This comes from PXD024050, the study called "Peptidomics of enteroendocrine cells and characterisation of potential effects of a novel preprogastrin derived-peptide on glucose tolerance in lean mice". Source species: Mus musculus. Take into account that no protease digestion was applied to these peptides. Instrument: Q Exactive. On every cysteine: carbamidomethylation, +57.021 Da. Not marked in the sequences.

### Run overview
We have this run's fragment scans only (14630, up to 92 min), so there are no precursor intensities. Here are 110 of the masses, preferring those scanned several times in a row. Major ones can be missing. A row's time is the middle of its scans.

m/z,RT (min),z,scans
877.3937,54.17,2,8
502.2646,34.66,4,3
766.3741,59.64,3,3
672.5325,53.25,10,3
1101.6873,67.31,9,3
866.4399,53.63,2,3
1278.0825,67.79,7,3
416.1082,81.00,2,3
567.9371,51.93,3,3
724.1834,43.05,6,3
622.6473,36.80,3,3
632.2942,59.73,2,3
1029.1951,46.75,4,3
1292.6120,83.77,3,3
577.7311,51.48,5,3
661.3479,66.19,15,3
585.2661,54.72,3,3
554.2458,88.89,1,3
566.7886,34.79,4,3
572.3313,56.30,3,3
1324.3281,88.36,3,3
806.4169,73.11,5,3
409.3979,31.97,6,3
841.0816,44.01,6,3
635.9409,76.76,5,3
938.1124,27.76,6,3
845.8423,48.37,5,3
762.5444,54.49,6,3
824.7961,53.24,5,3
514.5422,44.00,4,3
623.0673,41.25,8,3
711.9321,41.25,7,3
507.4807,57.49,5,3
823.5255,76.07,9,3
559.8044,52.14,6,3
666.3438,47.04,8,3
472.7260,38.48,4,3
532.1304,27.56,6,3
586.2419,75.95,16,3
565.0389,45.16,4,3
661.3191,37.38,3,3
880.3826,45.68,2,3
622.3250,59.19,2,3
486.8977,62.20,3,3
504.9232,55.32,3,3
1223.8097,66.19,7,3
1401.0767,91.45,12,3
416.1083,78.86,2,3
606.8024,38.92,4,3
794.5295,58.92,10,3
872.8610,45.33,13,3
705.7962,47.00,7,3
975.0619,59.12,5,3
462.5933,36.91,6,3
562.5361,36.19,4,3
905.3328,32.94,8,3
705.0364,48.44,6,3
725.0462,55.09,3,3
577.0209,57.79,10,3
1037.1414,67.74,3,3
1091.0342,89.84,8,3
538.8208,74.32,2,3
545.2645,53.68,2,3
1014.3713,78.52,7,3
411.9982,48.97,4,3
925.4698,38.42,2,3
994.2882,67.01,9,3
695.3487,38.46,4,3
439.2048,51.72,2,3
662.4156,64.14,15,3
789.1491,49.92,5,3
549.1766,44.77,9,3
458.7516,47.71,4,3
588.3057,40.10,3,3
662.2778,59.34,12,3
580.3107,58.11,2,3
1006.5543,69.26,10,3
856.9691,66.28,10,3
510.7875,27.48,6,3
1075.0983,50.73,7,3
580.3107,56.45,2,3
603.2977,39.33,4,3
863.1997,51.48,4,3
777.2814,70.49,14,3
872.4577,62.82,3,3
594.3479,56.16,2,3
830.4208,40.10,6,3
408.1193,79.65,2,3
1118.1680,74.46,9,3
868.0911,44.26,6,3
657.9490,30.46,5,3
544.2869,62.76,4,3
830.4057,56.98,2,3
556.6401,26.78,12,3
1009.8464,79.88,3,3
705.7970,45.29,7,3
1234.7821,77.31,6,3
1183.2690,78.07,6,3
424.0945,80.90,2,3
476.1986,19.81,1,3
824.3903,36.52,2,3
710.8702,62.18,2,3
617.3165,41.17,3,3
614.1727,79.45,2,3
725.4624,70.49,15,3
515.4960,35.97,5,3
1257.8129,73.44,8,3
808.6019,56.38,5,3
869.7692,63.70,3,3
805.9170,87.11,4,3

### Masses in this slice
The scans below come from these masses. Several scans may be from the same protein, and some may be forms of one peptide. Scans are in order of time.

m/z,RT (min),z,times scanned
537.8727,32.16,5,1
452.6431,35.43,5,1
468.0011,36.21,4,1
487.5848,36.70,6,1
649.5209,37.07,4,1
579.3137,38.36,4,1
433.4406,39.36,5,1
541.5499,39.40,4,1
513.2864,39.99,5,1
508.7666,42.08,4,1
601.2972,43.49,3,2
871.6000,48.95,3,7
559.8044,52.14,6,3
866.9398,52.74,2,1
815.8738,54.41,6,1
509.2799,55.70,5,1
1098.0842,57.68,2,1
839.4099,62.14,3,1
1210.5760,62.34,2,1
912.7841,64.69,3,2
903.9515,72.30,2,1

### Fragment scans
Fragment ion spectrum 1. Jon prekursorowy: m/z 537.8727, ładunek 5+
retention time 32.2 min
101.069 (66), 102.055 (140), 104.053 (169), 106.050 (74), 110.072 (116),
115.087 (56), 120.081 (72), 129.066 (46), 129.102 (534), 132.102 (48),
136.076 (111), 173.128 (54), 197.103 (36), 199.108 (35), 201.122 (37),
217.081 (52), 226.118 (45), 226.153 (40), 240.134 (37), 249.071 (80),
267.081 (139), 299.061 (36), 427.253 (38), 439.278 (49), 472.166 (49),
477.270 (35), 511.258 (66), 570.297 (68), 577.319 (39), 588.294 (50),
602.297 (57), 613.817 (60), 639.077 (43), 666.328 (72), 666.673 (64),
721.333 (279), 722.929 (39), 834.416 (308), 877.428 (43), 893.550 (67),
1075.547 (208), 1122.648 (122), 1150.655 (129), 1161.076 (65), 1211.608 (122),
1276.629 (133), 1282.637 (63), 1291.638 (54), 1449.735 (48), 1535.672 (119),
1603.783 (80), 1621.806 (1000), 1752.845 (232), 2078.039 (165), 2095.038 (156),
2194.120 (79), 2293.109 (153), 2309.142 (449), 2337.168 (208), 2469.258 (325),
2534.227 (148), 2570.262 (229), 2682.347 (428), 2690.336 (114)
Potential peptides:
#1 GRPKVVKQPCPSDGDMVIDEDKSK: probable, 90%
Peak assignments: 101.069 imm(Q); 102.055 imm(E); 104.053 imm(M); 129.102 y1-H2O; 197.103 b2-NH3; 439.278 b4; 472.166 internal PSDGD; 477.270 y4; 588.294 y5-H2O; 721.333 y6; 834.416 y7; 893.550 b8; 1122.648 a10; 1150.655 b10; 1449.735 b13; 1535.672 y14; 1603.783 b15-H2O; 1621.806 b15; 1752.845 b16

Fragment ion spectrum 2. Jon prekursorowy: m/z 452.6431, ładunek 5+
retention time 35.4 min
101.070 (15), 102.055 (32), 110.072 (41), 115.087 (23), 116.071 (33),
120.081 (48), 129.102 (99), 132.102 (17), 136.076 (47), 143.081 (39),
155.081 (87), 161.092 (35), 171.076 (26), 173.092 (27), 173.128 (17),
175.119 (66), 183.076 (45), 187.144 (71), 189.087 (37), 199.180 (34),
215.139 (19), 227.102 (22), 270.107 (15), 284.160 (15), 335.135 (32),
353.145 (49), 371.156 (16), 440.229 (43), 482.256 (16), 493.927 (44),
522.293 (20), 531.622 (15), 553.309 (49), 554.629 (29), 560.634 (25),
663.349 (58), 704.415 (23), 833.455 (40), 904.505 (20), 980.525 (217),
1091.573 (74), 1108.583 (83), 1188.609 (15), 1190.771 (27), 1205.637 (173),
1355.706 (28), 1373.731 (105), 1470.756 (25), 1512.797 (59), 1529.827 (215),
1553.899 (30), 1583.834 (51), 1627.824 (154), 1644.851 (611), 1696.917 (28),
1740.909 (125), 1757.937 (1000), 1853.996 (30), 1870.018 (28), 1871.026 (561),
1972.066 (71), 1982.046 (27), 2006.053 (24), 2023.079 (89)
Potential peptides:
#1 EASTLIDRPAPQFERASSKR: secure, 99%
Peak assignments: 101.070 imm(Q); 102.055 a1; 120.081 imm(F); 161.092 internal ST-CO; 171.076 internal ST-H2O; 173.092 a2; 175.119 y1; 183.076 b2-H2O; 187.144 internal TL-CO; 189.087 internal ST; 215.139 internal TL; 270.107 b3-H2O; 371.156 b4-H2O; 482.256 y8-NH3(2+); 704.415 y6; 833.455 y7; 980.525 y8; 1108.583 y9; 1188.609 y10-NH3; 1205.637 y10; 1355.706 y12-H2O; 1373.731 y12; 1512.797 y13-NH3; 1529.827 y13; 1627.824 y14-NH3; 1644.851 y14; 1740.909 y15-NH3; 1757.937 y15; 1853.996 y16-NH3; 1871.026 y16; 1972.066 y17

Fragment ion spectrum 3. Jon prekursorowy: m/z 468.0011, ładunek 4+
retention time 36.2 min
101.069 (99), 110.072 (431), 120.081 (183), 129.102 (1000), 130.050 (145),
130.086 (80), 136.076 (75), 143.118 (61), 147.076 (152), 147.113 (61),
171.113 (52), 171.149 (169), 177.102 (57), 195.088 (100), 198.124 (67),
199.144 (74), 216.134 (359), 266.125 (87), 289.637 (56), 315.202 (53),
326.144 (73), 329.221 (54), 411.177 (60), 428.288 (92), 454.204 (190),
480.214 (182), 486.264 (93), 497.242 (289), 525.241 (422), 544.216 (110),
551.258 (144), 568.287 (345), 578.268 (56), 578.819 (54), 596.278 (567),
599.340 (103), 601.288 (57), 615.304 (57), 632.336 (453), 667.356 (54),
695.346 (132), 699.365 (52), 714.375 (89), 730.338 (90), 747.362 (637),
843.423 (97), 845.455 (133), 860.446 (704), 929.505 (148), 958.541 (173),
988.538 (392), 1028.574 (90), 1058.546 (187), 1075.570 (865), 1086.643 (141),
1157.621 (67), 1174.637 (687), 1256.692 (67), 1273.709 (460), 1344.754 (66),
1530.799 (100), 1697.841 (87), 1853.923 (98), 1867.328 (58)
Potential peptides:
#1 STHQAAVVSKIDSRLEQ: secure, 99%
Peak assignments: 110.072 imm(H); 130.050 y1-NH3; 143.118 internal AV-CO; 147.076 y1; 171.113 internal AV; 171.149 internal VV-CO; 198.124 internal SK-H2O; 199.144 internal VV; 216.134 internal SK; 266.125 internal HQ; 289.637 b6-H2O(2+); 315.202 internal VSK; 326.144 b3; 329.221 internal SKI; 428.288 internal VSKI; 454.204 b4; 486.264 y8-NH3(2+); 497.242 a5; 525.241 b5; 568.287 a6; 578.268 b6-H2O; 578.819 y10-H2O(2+); 596.278 b6; 615.304 y5-NH3; 632.336 y5; 667.356 a7; 695.346 b7; 730.338 y6-NH3; 747.362 y6; 843.423 y7-NH3; 860.446 y7; 988.538 y8; 1058.546 y9-NH3; 1075.570 y9; 1157.621 y10-NH3; 1174.637 y10; 1256.692 y11-NH3; 1273.709 y11; 1344.754 y12

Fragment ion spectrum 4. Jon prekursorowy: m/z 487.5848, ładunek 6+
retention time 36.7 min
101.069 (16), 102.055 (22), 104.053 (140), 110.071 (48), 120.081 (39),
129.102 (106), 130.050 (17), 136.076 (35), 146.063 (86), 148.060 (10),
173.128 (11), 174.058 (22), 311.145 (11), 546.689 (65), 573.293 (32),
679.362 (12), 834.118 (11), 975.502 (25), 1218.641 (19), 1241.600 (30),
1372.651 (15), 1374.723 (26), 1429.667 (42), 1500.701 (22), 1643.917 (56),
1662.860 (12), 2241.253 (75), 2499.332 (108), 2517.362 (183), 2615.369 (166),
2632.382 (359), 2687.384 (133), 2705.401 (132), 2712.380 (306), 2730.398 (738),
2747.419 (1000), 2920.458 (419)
Potential peptides:
#1 [Acetyl]-MDDFERRRELRRQKREEMRLE: probable, 90%
Peak assignments: 102.055 imm(E); 104.053 imm(M); 120.081 imm(F); 130.050 y1-H2O; 146.063 a1; 148.060 y1; 174.058 b1; 1372.651 b10-H2O; 1374.723 y10; 1643.917 y12; 2241.253 y16; 2517.362 y18; 2615.369 y19-NH3; 2632.382 y19; 2730.398 y20-NH3; 2747.419 y20; 2920.458 precursor

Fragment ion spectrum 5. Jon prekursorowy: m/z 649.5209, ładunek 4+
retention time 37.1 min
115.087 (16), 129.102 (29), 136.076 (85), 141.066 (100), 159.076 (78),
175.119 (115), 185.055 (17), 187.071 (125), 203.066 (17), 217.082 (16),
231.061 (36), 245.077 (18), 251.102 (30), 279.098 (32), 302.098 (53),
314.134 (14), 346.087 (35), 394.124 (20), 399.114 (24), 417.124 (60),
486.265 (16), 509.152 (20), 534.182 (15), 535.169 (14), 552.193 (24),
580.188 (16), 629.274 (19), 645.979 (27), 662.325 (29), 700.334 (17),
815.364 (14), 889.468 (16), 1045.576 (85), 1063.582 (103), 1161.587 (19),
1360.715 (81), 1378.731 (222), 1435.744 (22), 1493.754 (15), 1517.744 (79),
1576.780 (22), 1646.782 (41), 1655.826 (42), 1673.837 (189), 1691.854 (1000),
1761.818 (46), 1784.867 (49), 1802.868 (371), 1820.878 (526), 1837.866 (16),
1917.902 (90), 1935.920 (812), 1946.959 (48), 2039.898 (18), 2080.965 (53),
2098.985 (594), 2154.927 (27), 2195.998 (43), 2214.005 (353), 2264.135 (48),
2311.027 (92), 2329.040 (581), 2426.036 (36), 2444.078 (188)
Potential peptides: no confident match

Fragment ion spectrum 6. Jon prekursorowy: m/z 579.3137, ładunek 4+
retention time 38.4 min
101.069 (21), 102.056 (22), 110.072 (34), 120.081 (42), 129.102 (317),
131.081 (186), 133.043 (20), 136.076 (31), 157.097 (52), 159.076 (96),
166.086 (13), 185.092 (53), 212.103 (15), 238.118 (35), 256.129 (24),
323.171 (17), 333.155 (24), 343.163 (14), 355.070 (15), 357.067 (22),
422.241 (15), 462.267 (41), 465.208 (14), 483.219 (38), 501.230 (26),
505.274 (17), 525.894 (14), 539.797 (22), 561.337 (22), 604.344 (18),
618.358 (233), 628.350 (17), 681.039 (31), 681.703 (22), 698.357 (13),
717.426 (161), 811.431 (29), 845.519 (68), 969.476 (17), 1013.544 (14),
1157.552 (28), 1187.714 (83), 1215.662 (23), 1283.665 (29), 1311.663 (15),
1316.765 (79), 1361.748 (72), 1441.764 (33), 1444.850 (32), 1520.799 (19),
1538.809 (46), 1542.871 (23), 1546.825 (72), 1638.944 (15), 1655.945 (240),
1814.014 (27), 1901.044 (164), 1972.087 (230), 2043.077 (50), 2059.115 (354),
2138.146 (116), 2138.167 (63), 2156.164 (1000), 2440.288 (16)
Potential peptides:
#1 SAPSASGTPNKETAGLKVGVSSRI: secure, 99%
Peak assignments: 102.056 imm(E); 129.102 internal VG-CO; 131.081 a2; 157.097 internal VG; 159.076 b2; 185.092 internal PS; 212.103 internal PN; 238.118 b3-H2O; 256.129 b3; 343.163 b4; 462.267 y4; 483.219 b6-H2O; 501.230 b6; 539.797 y22(4+); 561.337 y5; 618.358 y6; 717.426 y7; 845.519 y8; 1187.714 y12; 1316.765 y13; 1444.850 y14; 1655.945 y16; 1814.014 y18; 1901.044 y19; 1972.087 y20; 2059.115 y21; 2138.146 y22-H2O; 2156.164 y22

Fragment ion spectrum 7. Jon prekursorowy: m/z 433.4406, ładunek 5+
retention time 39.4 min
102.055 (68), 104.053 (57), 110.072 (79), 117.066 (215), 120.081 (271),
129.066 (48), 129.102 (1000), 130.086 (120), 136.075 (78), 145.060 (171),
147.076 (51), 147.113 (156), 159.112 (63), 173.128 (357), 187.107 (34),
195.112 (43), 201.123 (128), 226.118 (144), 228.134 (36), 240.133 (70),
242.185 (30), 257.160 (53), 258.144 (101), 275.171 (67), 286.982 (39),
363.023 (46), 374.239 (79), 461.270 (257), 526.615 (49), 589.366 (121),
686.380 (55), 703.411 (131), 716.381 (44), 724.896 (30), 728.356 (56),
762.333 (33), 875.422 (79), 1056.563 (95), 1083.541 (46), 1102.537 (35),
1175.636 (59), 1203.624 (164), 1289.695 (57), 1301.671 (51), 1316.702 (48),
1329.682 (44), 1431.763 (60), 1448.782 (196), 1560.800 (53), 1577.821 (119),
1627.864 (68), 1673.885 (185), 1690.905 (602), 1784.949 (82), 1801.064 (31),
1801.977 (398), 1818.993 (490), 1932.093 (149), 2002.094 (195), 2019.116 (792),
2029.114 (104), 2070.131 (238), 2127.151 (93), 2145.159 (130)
Potential peptides:
#1 GSSLKIEERAEFLNKSVQK: secure, 99%
Peak assignments: 102.055 imm(E); 117.066 a2; 120.081 imm(F); 129.102 y1-H2O; 130.086 y1-NH3; 145.060 b2; 147.113 y1; 159.112 internal SV-CO; 173.128 internal SL-CO; 187.107 internal SV; 201.123 internal SL; 228.134 b5-H2O(2+); 242.185 internal LK; 257.160 y2-H2O; 258.144 y2-NH3; 275.171 y2; 374.239 y3; 461.270 y4; 526.615 y13(3+); 589.366 y5; 686.380 y6-NH3; 703.411 y6; 716.381 y12-NH3(2+); 724.896 y12(2+); 1329.682 b12-H2O; 1431.763 y12-NH3; 1448.782 y12; 1560.800 y13-NH3; 1577.821 y13; 1673.885 y14-NH3; 1690.905 y14; 1801.977 y15-NH3; 1818.993 y15; 1932.093 y16; 2002.094 y17-NH3; 2019.116 y17

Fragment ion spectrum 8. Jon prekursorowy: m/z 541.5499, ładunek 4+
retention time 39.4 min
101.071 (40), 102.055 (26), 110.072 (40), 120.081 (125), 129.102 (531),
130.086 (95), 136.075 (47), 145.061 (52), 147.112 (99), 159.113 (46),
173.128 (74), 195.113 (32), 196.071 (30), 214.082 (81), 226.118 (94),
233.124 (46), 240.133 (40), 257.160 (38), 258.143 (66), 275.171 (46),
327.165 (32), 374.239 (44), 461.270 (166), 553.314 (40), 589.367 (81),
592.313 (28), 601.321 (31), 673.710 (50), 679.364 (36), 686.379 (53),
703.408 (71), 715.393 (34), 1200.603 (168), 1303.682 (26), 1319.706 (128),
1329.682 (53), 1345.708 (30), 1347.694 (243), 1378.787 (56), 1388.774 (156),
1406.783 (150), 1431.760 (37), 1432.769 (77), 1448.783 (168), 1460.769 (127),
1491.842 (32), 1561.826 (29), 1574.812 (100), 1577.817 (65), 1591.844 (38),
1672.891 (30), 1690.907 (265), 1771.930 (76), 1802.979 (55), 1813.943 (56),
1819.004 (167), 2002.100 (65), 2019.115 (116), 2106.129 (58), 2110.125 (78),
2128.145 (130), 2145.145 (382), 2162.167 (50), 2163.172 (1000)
The same neutral mass as scan 7, in a different charge state and at about the same time. Shared peaks include that scan's y4, y5, y6, y12, y13, y14, y15 and y17.
Potential peptides:
#1 GSSLKIEERAEFLNKSVQK: secure, 99%
Peak assignments: 101.071 imm(Q); 102.055 imm(E); 120.081 imm(F); 129.102 y1-H2O; 130.086 y1-NH3; 145.061 b2; 147.112 y1; 214.082 b3-H2O; 257.160 y2-H2O; 258.143 y2-NH3; 275.171 y2; 327.165 b4-H2O; 374.239 y3; 461.270 y4; 589.367 y5; 673.710 y17(3+); 686.379 y6-NH3; 703.408 y6; 715.393 b7; 1329.682 b12-H2O; 1347.694 b12; 1431.760 y12-NH3; 1432.769 a13; 1448.783 y12; 1460.769 b13; 1574.812 b14; 1577.817 y13; 1672.891 y14-H2O; 1690.907 y14; 1771.930 b16-H2O; 1819.004 y15; 2002.100 y17-NH3; 2019.115 y17; 2163.172 precursor

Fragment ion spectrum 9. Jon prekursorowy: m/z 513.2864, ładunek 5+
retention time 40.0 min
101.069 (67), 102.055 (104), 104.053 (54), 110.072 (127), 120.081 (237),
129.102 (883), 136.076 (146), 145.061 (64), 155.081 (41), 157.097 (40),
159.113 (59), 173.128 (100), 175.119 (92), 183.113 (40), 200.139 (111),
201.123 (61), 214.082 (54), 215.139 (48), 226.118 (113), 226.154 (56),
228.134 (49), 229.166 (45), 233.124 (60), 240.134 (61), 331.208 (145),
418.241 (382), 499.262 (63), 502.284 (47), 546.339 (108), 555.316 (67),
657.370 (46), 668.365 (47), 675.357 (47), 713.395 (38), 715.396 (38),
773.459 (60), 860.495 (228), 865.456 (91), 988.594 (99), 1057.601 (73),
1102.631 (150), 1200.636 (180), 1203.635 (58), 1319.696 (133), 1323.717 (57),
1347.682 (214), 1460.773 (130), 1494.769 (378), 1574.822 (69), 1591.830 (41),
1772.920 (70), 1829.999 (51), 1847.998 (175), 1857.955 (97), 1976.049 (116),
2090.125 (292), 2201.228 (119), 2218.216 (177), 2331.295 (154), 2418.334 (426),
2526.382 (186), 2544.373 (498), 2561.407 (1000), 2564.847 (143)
Against scan 8, the neutral mass is about 399.23 Da heavier. Shared peaks include that scan's b2, b7, b12, b13 and b14. Moved by the same mass: that scan's y1 to 546.339 (y5 here), y3 to 773.459 (y7 here), y4 to 860.495 (y8 here), y5 to 988.594 (y9 here), y6 to 1102.631 (y10 here).
Potential peptides:
#1 GSSLKIEERAEFLNKSVQKSGVR: secure, 99%
Peak assignments: 102.055 imm(E); 120.081 imm(F); 129.102 internal GV-CO; 145.061 b2; 157.097 internal GV; 173.128 internal SL-CO; 175.119 y1; 183.113 internal SL-H2O; 201.123 internal SL; 214.082 b3-H2O; 228.134 b5-H2O(2+); 331.208 y3; 418.241 y4; 546.339 y5; 657.370 y6-NH3; 715.396 b7; 773.459 y7; 860.495 y8; 988.594 y9; 1102.631 y10; 1200.636 b11; 1319.696 a12; 1347.682 b12; 1460.773 b13; 1574.822 b14; 1772.920 b16-NH3; 1829.999 y16-H2O; 1847.998 y16; 2090.125 y18; 2201.228 y19-NH3; 2218.216 y19; 2331.295 y20; 2418.334 y21

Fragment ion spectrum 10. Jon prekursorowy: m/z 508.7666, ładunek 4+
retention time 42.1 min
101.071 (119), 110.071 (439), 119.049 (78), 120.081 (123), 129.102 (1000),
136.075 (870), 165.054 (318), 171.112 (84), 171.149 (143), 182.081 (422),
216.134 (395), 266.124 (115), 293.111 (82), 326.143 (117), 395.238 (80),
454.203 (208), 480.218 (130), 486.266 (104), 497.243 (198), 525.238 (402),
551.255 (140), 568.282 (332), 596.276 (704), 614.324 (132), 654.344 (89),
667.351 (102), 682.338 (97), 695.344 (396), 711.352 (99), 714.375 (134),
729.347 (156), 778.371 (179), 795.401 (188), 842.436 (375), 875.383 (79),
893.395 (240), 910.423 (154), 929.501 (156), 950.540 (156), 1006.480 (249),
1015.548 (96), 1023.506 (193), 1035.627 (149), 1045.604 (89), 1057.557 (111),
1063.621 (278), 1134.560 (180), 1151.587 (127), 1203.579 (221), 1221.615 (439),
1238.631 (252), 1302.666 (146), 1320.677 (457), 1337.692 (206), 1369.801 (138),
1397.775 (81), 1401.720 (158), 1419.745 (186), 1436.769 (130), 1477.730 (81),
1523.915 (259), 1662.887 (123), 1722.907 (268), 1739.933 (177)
Against scan 3, the neutral mass is about 163.06 Da heavier. Recurring here: scan 3's b3, b4, b5, b6 and b7. Shifted by that mass: scan 3's y5 to 795.401 (y6 here), y6 to 910.423 (y7 here), y7 to 1023.506 (y8 here), y9 to 1238.631 (y10 here), y10 to 1337.692 (y11 here).
Potential peptides:
#1 STHQAAVVSKIDSRLEQY: secure, 99%
Peak assignments: 101.071 imm(Q); 110.071 imm(H); 136.075 imm(Y); 171.112 internal AV; 182.081 y1; 216.134 internal SK; 266.124 internal HQ; 293.111 y2-NH3; 326.143 b3; 454.203 b4; 486.266 internal SRLE; 497.243 a5; 525.238 b5; 568.282 a6; 596.276 b6; 667.351 a7; 695.344 b7; 778.371 y6-NH3; 795.401 y6; 893.395 y7-NH3; 910.423 y7; 1006.480 y8-NH3; 1023.506 y8; 1221.615 y10-NH3; 1238.631 y10; 1320.677 y11-NH3; 1337.692 y11; 1419.745 y12-NH3; 1436.769 y12; 1722.907 b16

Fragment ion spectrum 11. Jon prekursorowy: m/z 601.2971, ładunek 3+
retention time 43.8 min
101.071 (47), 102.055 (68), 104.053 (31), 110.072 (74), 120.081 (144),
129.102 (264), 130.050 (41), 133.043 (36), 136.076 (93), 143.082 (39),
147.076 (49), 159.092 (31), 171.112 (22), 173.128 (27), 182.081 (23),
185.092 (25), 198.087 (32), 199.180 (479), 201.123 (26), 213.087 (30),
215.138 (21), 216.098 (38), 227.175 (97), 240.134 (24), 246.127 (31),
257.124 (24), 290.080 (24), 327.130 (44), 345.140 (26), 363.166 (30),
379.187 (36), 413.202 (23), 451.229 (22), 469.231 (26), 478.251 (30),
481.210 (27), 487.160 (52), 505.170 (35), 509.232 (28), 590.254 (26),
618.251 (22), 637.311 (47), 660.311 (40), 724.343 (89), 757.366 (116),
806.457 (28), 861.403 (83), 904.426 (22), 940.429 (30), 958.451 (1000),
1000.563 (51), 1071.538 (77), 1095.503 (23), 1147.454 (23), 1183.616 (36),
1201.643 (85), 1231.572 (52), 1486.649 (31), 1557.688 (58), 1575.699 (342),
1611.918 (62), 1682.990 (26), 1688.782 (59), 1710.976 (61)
Potential peptides:
#1 IIGGTECIPHSRPYMA: secure, 99%
Peak assignments: 102.055 imm(E); 104.053 imm(M); 110.072 imm(H); 133.043 imm(C(cam)); 136.076 imm(Y); 171.112 internal IG; 198.087 internal GGT-H2O; 199.180 a2; 216.098 internal GGT; 227.175 b2; 290.080 internal EC; 345.140 internal GGTE; 478.251 internal PHSR; 481.210 y4; 637.311 y5; 724.343 y6; 861.403 y7; 958.451 y8; 1071.538 y9; 1231.572 y10; 1557.688 y14-H2O; 1575.699 y14; 1688.782 y15

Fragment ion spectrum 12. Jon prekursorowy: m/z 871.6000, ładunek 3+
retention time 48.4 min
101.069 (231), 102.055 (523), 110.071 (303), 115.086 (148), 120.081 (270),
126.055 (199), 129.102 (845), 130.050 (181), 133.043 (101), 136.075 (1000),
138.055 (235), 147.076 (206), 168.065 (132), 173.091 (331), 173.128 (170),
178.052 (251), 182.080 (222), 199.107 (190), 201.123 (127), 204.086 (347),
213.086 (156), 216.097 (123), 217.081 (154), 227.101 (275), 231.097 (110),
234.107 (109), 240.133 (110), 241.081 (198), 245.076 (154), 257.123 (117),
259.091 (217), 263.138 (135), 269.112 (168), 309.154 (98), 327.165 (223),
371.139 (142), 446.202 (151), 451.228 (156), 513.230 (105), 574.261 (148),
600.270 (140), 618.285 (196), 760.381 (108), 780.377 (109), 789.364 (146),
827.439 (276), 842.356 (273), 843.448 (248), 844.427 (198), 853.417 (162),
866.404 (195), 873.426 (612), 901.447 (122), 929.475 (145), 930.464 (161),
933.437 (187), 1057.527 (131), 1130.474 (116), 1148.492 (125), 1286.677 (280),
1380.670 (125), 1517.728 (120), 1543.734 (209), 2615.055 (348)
Potential peptides:
#1 EEDDDDEDGDEDEEDEDEDEAGP: uncertain, 60%
Peak assignments: 102.055 a1; 173.091 y2; 231.097 a2; 241.081 b2-H2O; 259.091 b2

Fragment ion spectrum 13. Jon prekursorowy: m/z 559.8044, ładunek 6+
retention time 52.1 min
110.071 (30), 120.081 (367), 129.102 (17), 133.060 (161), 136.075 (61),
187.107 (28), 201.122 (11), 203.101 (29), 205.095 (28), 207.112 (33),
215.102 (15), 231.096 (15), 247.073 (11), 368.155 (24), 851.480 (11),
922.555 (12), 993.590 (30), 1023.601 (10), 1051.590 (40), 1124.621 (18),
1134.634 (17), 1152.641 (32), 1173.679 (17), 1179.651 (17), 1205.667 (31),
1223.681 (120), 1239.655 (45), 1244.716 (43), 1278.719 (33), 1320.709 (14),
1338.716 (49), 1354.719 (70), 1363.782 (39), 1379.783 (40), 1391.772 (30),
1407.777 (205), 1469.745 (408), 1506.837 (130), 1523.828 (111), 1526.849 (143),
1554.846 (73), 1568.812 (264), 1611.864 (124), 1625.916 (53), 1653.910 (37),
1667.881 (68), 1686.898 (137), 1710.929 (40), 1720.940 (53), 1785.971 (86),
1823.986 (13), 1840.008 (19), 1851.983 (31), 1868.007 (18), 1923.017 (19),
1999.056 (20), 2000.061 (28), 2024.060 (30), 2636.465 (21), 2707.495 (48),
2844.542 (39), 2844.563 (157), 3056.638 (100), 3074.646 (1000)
Potential peptides: unassigned

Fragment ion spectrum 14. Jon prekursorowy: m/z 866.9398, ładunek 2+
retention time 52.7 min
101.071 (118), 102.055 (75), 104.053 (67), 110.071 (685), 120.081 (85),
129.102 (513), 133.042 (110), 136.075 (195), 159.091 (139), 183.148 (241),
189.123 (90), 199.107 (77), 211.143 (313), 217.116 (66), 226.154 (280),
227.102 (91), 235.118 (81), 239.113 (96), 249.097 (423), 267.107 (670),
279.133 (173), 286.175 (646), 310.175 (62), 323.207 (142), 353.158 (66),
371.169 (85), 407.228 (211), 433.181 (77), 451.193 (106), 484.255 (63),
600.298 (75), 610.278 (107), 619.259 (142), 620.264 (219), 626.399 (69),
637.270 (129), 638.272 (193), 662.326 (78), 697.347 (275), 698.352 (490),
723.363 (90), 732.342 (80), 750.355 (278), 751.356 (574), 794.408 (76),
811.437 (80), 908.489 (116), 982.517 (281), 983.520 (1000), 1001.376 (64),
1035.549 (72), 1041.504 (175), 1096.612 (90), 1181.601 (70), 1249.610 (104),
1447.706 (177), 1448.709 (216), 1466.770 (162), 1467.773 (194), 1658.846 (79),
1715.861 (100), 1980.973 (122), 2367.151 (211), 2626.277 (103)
Potential peptides:
#1 EHFHSIPPAVPGETKS: uncertain, 45%
Peak assignments: 102.055 a1; 110.071 imm(H); 120.081 imm(F); 217.116 y2-NH3; 239.113 a2; 249.097 b2-H2O; 267.107 b2; 600.298 y6-H2O; 620.264 b5-H2O; 638.272 b5; 723.363 a6; 750.355 b14(2+); 751.356 b6; 982.517 y10; 1466.770 y14; 1467.773 y14 M+1

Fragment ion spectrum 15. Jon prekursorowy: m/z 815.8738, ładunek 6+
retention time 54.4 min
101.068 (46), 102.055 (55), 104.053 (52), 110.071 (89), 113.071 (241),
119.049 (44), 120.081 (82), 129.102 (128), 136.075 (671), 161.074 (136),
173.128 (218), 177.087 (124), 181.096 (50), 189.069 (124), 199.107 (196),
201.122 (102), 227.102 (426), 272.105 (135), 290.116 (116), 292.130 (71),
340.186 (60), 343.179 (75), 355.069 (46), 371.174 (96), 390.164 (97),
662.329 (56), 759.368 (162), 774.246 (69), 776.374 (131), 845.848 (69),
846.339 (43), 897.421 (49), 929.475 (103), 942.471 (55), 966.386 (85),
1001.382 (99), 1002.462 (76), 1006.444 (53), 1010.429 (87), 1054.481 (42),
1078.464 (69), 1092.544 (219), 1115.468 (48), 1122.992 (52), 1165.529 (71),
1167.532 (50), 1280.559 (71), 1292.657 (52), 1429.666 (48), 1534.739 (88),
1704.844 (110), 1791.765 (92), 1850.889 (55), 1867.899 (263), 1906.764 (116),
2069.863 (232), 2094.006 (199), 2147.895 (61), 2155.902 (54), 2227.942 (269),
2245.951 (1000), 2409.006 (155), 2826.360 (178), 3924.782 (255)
Potential peptides: unknown

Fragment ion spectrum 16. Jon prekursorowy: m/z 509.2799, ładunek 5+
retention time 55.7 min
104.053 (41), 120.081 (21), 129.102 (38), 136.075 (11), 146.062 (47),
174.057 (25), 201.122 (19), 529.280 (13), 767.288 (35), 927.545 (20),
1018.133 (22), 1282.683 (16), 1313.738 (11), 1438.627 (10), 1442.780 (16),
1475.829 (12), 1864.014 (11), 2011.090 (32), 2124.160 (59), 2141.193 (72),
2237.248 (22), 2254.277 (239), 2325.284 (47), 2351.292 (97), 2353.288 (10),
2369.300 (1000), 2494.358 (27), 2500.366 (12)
Potential peptides:
#1 [Acetyl]-MDLLFGRRKTPEELLRQNQR: probable, 90%
Peak assignments: 104.053 imm(M); 120.081 imm(F); 146.062 a1; 174.057 b1; 927.545 y7; 1282.683 y10; 1864.014 y15-NH3; 2011.090 y16-NH3; 2124.160 y17-NH3; 2141.193 y17; 2237.248 y18-NH3; 2254.277 y18; 2351.292 y19-H2O; 2369.300 y19

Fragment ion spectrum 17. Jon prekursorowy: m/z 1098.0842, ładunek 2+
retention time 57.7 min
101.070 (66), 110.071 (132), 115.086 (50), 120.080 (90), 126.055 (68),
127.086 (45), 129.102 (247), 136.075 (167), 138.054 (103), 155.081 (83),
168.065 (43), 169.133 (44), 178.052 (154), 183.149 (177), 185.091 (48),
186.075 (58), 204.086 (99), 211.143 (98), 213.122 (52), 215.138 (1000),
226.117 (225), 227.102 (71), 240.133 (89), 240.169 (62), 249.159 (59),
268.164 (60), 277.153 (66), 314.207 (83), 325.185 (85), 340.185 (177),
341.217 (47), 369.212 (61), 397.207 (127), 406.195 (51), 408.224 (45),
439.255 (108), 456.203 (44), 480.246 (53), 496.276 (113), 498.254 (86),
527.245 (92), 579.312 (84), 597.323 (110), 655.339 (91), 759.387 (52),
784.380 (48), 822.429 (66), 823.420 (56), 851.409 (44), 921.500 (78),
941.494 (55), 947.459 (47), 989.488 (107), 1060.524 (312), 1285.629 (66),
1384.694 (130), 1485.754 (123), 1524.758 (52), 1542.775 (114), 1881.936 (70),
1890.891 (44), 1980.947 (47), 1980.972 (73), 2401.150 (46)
Potential peptides:
#1 IYEKPQTEAPQVTGPIEVPV: secure, 99%
Peak assignments: 101.070 imm(Q); 136.075 imm(Y); 215.138 y2; 249.159 a2; 268.164 internal GPI; 277.153 b2; 314.207 y3; 325.185 internal PQV; 340.185 internal PIE; 369.212 internal TGPI; 397.207 internal GPIE; 406.195 b3; 439.255 internal PIEV; 456.203 internal PQTE; 527.245 internal PQTEA; 989.488 b8; 1060.524 b9; 1285.629 b11; 1384.694 b12; 1485.754 b13; 1524.758 b14-H2O; 1542.775 b14; 1881.936 b17

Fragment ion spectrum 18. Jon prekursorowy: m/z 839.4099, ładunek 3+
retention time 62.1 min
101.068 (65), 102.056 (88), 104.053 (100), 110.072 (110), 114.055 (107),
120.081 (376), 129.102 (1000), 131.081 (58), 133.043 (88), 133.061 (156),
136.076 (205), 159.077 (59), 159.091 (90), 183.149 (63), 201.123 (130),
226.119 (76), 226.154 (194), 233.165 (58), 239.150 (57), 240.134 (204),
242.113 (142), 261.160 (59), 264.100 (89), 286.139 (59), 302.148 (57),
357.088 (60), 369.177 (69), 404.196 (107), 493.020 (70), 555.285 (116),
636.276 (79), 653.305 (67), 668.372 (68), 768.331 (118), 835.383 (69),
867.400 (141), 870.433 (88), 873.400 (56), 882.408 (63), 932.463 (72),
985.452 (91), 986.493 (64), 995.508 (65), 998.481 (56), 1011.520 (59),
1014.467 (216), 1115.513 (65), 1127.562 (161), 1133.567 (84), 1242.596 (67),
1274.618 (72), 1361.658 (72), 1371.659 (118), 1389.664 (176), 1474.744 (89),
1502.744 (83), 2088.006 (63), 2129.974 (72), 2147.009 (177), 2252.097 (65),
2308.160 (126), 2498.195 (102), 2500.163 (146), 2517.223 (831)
Potential peptides:
#1 [Acetyl]-AQKGQLSDDEKFLFVDKNFMN: secure, 99%
Peak assignments: 102.056 imm(E); 104.053 imm(M); 114.055 b1; 120.081 imm(F); 133.061 y1; 242.113 b2; 264.100 y2; 555.285 b5; 636.276 y5-NH3; 653.305 y5; 668.372 b6; 768.331 y6; 867.400 y7; 870.433 b8; 932.463 b16(2+); 985.452 b9; 1014.467 y8; 1127.562 y9; 1242.596 b11; 1274.618 y10; 1361.658 a12; 1371.659 b12-H2O; 1389.664 b12; 1474.744 a13; 1502.744 b13; 2129.974 y18-NH3; 2147.009 y18

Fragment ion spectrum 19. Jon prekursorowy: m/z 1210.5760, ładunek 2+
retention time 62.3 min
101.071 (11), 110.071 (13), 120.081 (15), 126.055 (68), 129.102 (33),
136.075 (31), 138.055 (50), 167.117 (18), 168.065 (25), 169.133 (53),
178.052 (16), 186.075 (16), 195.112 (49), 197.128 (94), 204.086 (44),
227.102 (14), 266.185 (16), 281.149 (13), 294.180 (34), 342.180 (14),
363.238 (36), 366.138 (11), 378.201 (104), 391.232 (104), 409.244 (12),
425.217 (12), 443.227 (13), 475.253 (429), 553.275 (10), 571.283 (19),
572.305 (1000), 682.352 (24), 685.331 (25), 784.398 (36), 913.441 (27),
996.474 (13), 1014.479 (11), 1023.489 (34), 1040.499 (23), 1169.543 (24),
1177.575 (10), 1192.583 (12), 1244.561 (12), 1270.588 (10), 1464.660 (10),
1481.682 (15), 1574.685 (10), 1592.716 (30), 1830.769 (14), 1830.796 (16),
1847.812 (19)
Potential peptides:
#1 QQPPFTQNVETTEGYQPPPVY: probable, 90%
Peak assignments: 101.071 a1; 120.081 imm(F); 136.075 imm(Y); 167.117 internal PP-CO; 169.133 internal PV-CO; 195.112 internal PP; 197.128 internal PV; 281.149 y2; 294.180 internal PPV; 342.180 internal PPF; 378.201 y3; 391.232 internal PPPV; 443.227 internal PPFT; 475.253 y4; 571.283 internal PPFTQ; 572.305 y5; 685.331 internal PPFTQN; 1023.489 b9-NH3; 1040.499 b9; 1169.543 b10; 1270.588 b11; 1830.796 b16-H2O

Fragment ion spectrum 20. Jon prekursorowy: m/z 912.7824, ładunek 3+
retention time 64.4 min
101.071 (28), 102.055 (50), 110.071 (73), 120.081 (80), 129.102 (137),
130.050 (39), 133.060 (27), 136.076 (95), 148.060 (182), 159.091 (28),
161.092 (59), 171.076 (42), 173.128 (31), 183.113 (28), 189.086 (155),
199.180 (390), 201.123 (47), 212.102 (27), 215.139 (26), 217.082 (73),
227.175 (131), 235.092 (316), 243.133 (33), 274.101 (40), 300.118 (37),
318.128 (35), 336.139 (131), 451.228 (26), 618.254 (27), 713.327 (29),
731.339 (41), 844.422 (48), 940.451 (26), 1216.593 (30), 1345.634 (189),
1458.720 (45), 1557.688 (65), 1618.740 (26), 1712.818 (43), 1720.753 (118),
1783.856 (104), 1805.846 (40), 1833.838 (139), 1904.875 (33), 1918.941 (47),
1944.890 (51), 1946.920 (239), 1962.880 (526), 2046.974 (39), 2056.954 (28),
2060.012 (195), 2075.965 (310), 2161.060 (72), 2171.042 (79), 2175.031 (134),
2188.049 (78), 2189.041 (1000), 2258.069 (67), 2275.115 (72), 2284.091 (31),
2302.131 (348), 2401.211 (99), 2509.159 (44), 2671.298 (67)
Potential peptides:
#1 IIGGTECIPHSRPYMAYLEIVTSE: secure, 99%
Peak assignments: 102.055 imm(E); 110.071 imm(H); 130.050 y1-H2O; 136.076 imm(Y); 148.060 y1; 161.092 internal TS-CO; 171.076 internal TS-H2O; 173.128 internal VT-CO; 183.113 internal VT-H2O; 189.086 internal TS; 199.180 a2; 201.123 internal VT; 215.139 internal LE-CO; 217.082 y2-H2O; 227.175 b2; 235.092 y2; 243.133 internal LE; 318.128 y3-H2O; 336.139 y3; 713.327 b7-H2O; 731.339 b7; 844.422 b8; 1712.818 b15; 1783.856 b16; 1946.920 b17; 2060.012 b18; 2161.060 a19; 2171.042 b19-H2O; 2189.041 b19; 2302.131 b20; 2401.211 b21

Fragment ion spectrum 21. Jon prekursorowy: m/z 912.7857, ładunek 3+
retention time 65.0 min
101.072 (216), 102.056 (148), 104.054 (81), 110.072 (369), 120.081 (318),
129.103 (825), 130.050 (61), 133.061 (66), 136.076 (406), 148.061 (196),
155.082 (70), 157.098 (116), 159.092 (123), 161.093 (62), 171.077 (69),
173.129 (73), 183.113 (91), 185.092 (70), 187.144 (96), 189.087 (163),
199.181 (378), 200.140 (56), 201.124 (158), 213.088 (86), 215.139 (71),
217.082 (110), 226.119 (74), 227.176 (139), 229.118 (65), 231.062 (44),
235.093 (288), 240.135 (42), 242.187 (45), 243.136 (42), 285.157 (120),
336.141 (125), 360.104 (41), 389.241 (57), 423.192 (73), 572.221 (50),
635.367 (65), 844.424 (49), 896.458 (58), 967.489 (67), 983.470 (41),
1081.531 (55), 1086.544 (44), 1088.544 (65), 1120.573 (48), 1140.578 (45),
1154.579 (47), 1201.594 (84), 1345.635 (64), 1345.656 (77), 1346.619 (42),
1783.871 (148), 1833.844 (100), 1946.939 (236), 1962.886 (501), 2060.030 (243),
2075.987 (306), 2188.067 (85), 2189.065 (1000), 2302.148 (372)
Same precursor as scan 20. Shared peaks include scan 20's b16, b17, b18, b19, b20, y1, y2 and y3.
Potential peptides:
#1 IIGGTECIPHSRPYMAYLEIVTSE: probable, 90%
Peak assignments: 102.056 imm(E); 104.054 imm(M); 110.072 imm(H); 130.050 y1-H2O; 136.076 imm(Y); 148.061 y1; 161.093 internal TS-CO; 171.077 internal TS-H2O; 173.129 internal VT-CO; 183.113 internal VT-H2O; 189.087 internal TS; 199.181 a2; 201.124 internal VT; 215.139 internal LE-CO; 217.082 y2-H2O; 227.176 b2; 235.093 y2; 243.136 internal LE; 336.141 y3; 844.424 b8; 1783.871 b16; 1946.939 b17; 2060.030 b18; 2189.065 b19; 2302.148 b20

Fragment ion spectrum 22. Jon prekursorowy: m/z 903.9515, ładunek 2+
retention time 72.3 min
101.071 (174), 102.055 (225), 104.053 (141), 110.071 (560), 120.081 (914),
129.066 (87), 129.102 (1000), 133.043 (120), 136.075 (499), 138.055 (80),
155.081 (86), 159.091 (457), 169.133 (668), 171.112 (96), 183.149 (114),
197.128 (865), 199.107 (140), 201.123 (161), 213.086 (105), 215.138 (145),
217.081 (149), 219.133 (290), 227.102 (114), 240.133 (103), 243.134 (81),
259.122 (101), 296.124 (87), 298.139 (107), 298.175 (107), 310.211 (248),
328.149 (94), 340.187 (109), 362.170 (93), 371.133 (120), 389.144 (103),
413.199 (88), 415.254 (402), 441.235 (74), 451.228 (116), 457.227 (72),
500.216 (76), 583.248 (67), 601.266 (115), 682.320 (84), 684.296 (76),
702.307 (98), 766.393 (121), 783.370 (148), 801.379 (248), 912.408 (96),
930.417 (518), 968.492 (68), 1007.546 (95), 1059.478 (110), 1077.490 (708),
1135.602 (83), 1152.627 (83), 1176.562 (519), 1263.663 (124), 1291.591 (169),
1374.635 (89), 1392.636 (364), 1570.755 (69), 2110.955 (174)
Potential peptides:
#1 TPELCTVEFVDTPVIS: probable, 90%
Peak assignments: 102.055 imm(E); 120.081 imm(F); 133.043 imm(C(cam)); 169.133 internal PV-CO; 171.112 a2; 197.128 internal PV; 199.107 b2; 201.123 y2-H2O; 215.138 internal EL-CO; 217.081 internal DT; 219.133 y2; 227.102 internal PE; 243.134 internal EL; 298.175 internal TPV; 310.211 internal PVI; 328.149 b3; 340.187 internal PEL; 362.170 internal FVD; 415.254 y4; 441.235 b4; 500.216 internal PELC; 583.248 b5-H2O; 601.266 b5; 684.296 b6-H2O; 702.307 b6; 783.370 b7-H2O; 801.379 b7; 912.408 b8-H2O; 930.417 b8; 1059.478 b9-H2O; 1077.490 b9; 1176.562 b10; 1291.591 b11; 1374.635 b12-H2O; 1392.636 b12; 1570.755 b14-H2O

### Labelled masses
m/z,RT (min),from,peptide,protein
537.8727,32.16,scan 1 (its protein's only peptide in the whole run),GRPKVVKQPCPSDGDMVIDEDKSK,Psip1 (rests on one peptide)
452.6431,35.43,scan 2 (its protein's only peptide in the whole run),EASTLIDRPAPQFERASSKR,Epb41l2 (rests on one peptide)
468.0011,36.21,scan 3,STHQAAVVSKIDSRLEQ,Cald1
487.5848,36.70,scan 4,[Acetyl]-MDDFERRRELRRQKREEMRLE,Cald1
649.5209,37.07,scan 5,unknown,-
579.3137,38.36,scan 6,SAPSASGTPNKETAGLKVGVSSRI,Cald1
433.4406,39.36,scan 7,GSSLKIEERAEFLNKSVQK,Cald1
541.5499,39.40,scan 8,GSSLKIEERAEFLNKSVQK,Cald1
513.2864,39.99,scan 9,GSSLKIEERAEFLNKSVQKSGVR,Cald1
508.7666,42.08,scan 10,STHQAAVVSKIDSRLEQY,Cald1
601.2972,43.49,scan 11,IIGGTECIPHSRPYMA,Cma1
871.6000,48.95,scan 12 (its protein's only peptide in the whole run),EEDDDDEDGDEDEEDEDEDEAGP (uncertain),"Anp32e, if the peptide is right (rests on one peptide)"
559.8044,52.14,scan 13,unknown,-
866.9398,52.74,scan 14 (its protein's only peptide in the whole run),EHFHSIPPAVPGETKS (only a guess),"Nod2, if the peptide is right (rests on one peptide)"
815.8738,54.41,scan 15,unknown,-
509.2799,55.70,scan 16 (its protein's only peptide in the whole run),[Acetyl]-MDLLFGRRKTPEELLRQNQR,Chmp2a (rests on one peptide)
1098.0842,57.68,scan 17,IYEKPQTEAPQVTGPIEVPV,Crip2
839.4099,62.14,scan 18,[Acetyl]-AQKGQLSDDEKFLFVDKNFMN,Myh11
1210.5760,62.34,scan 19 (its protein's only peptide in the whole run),QQPPFTQNVETTEGYQPPPVY,Syngr2 (rests on one peptide)
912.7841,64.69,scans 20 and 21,IIGGTECIPHSRPYMAYLEIVTSE,Cma1
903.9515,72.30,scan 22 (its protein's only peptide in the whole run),TPELCTVEFVDTPVIS,Glb1 (rests on one peptide)

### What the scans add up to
- Scans 3, 4, 6, 7, 8, 9 and 10: 6 peptides of Caldesmon 1 (Cald1, E9QA15). These scans cover residues 1-21, 617-657 and 698-721 of its 768 residues.
- Scans 11, 20 and 21: 2 peptides of Chymase (Cma1, P21844). These scans cover residues 22-45 of its 247 residues.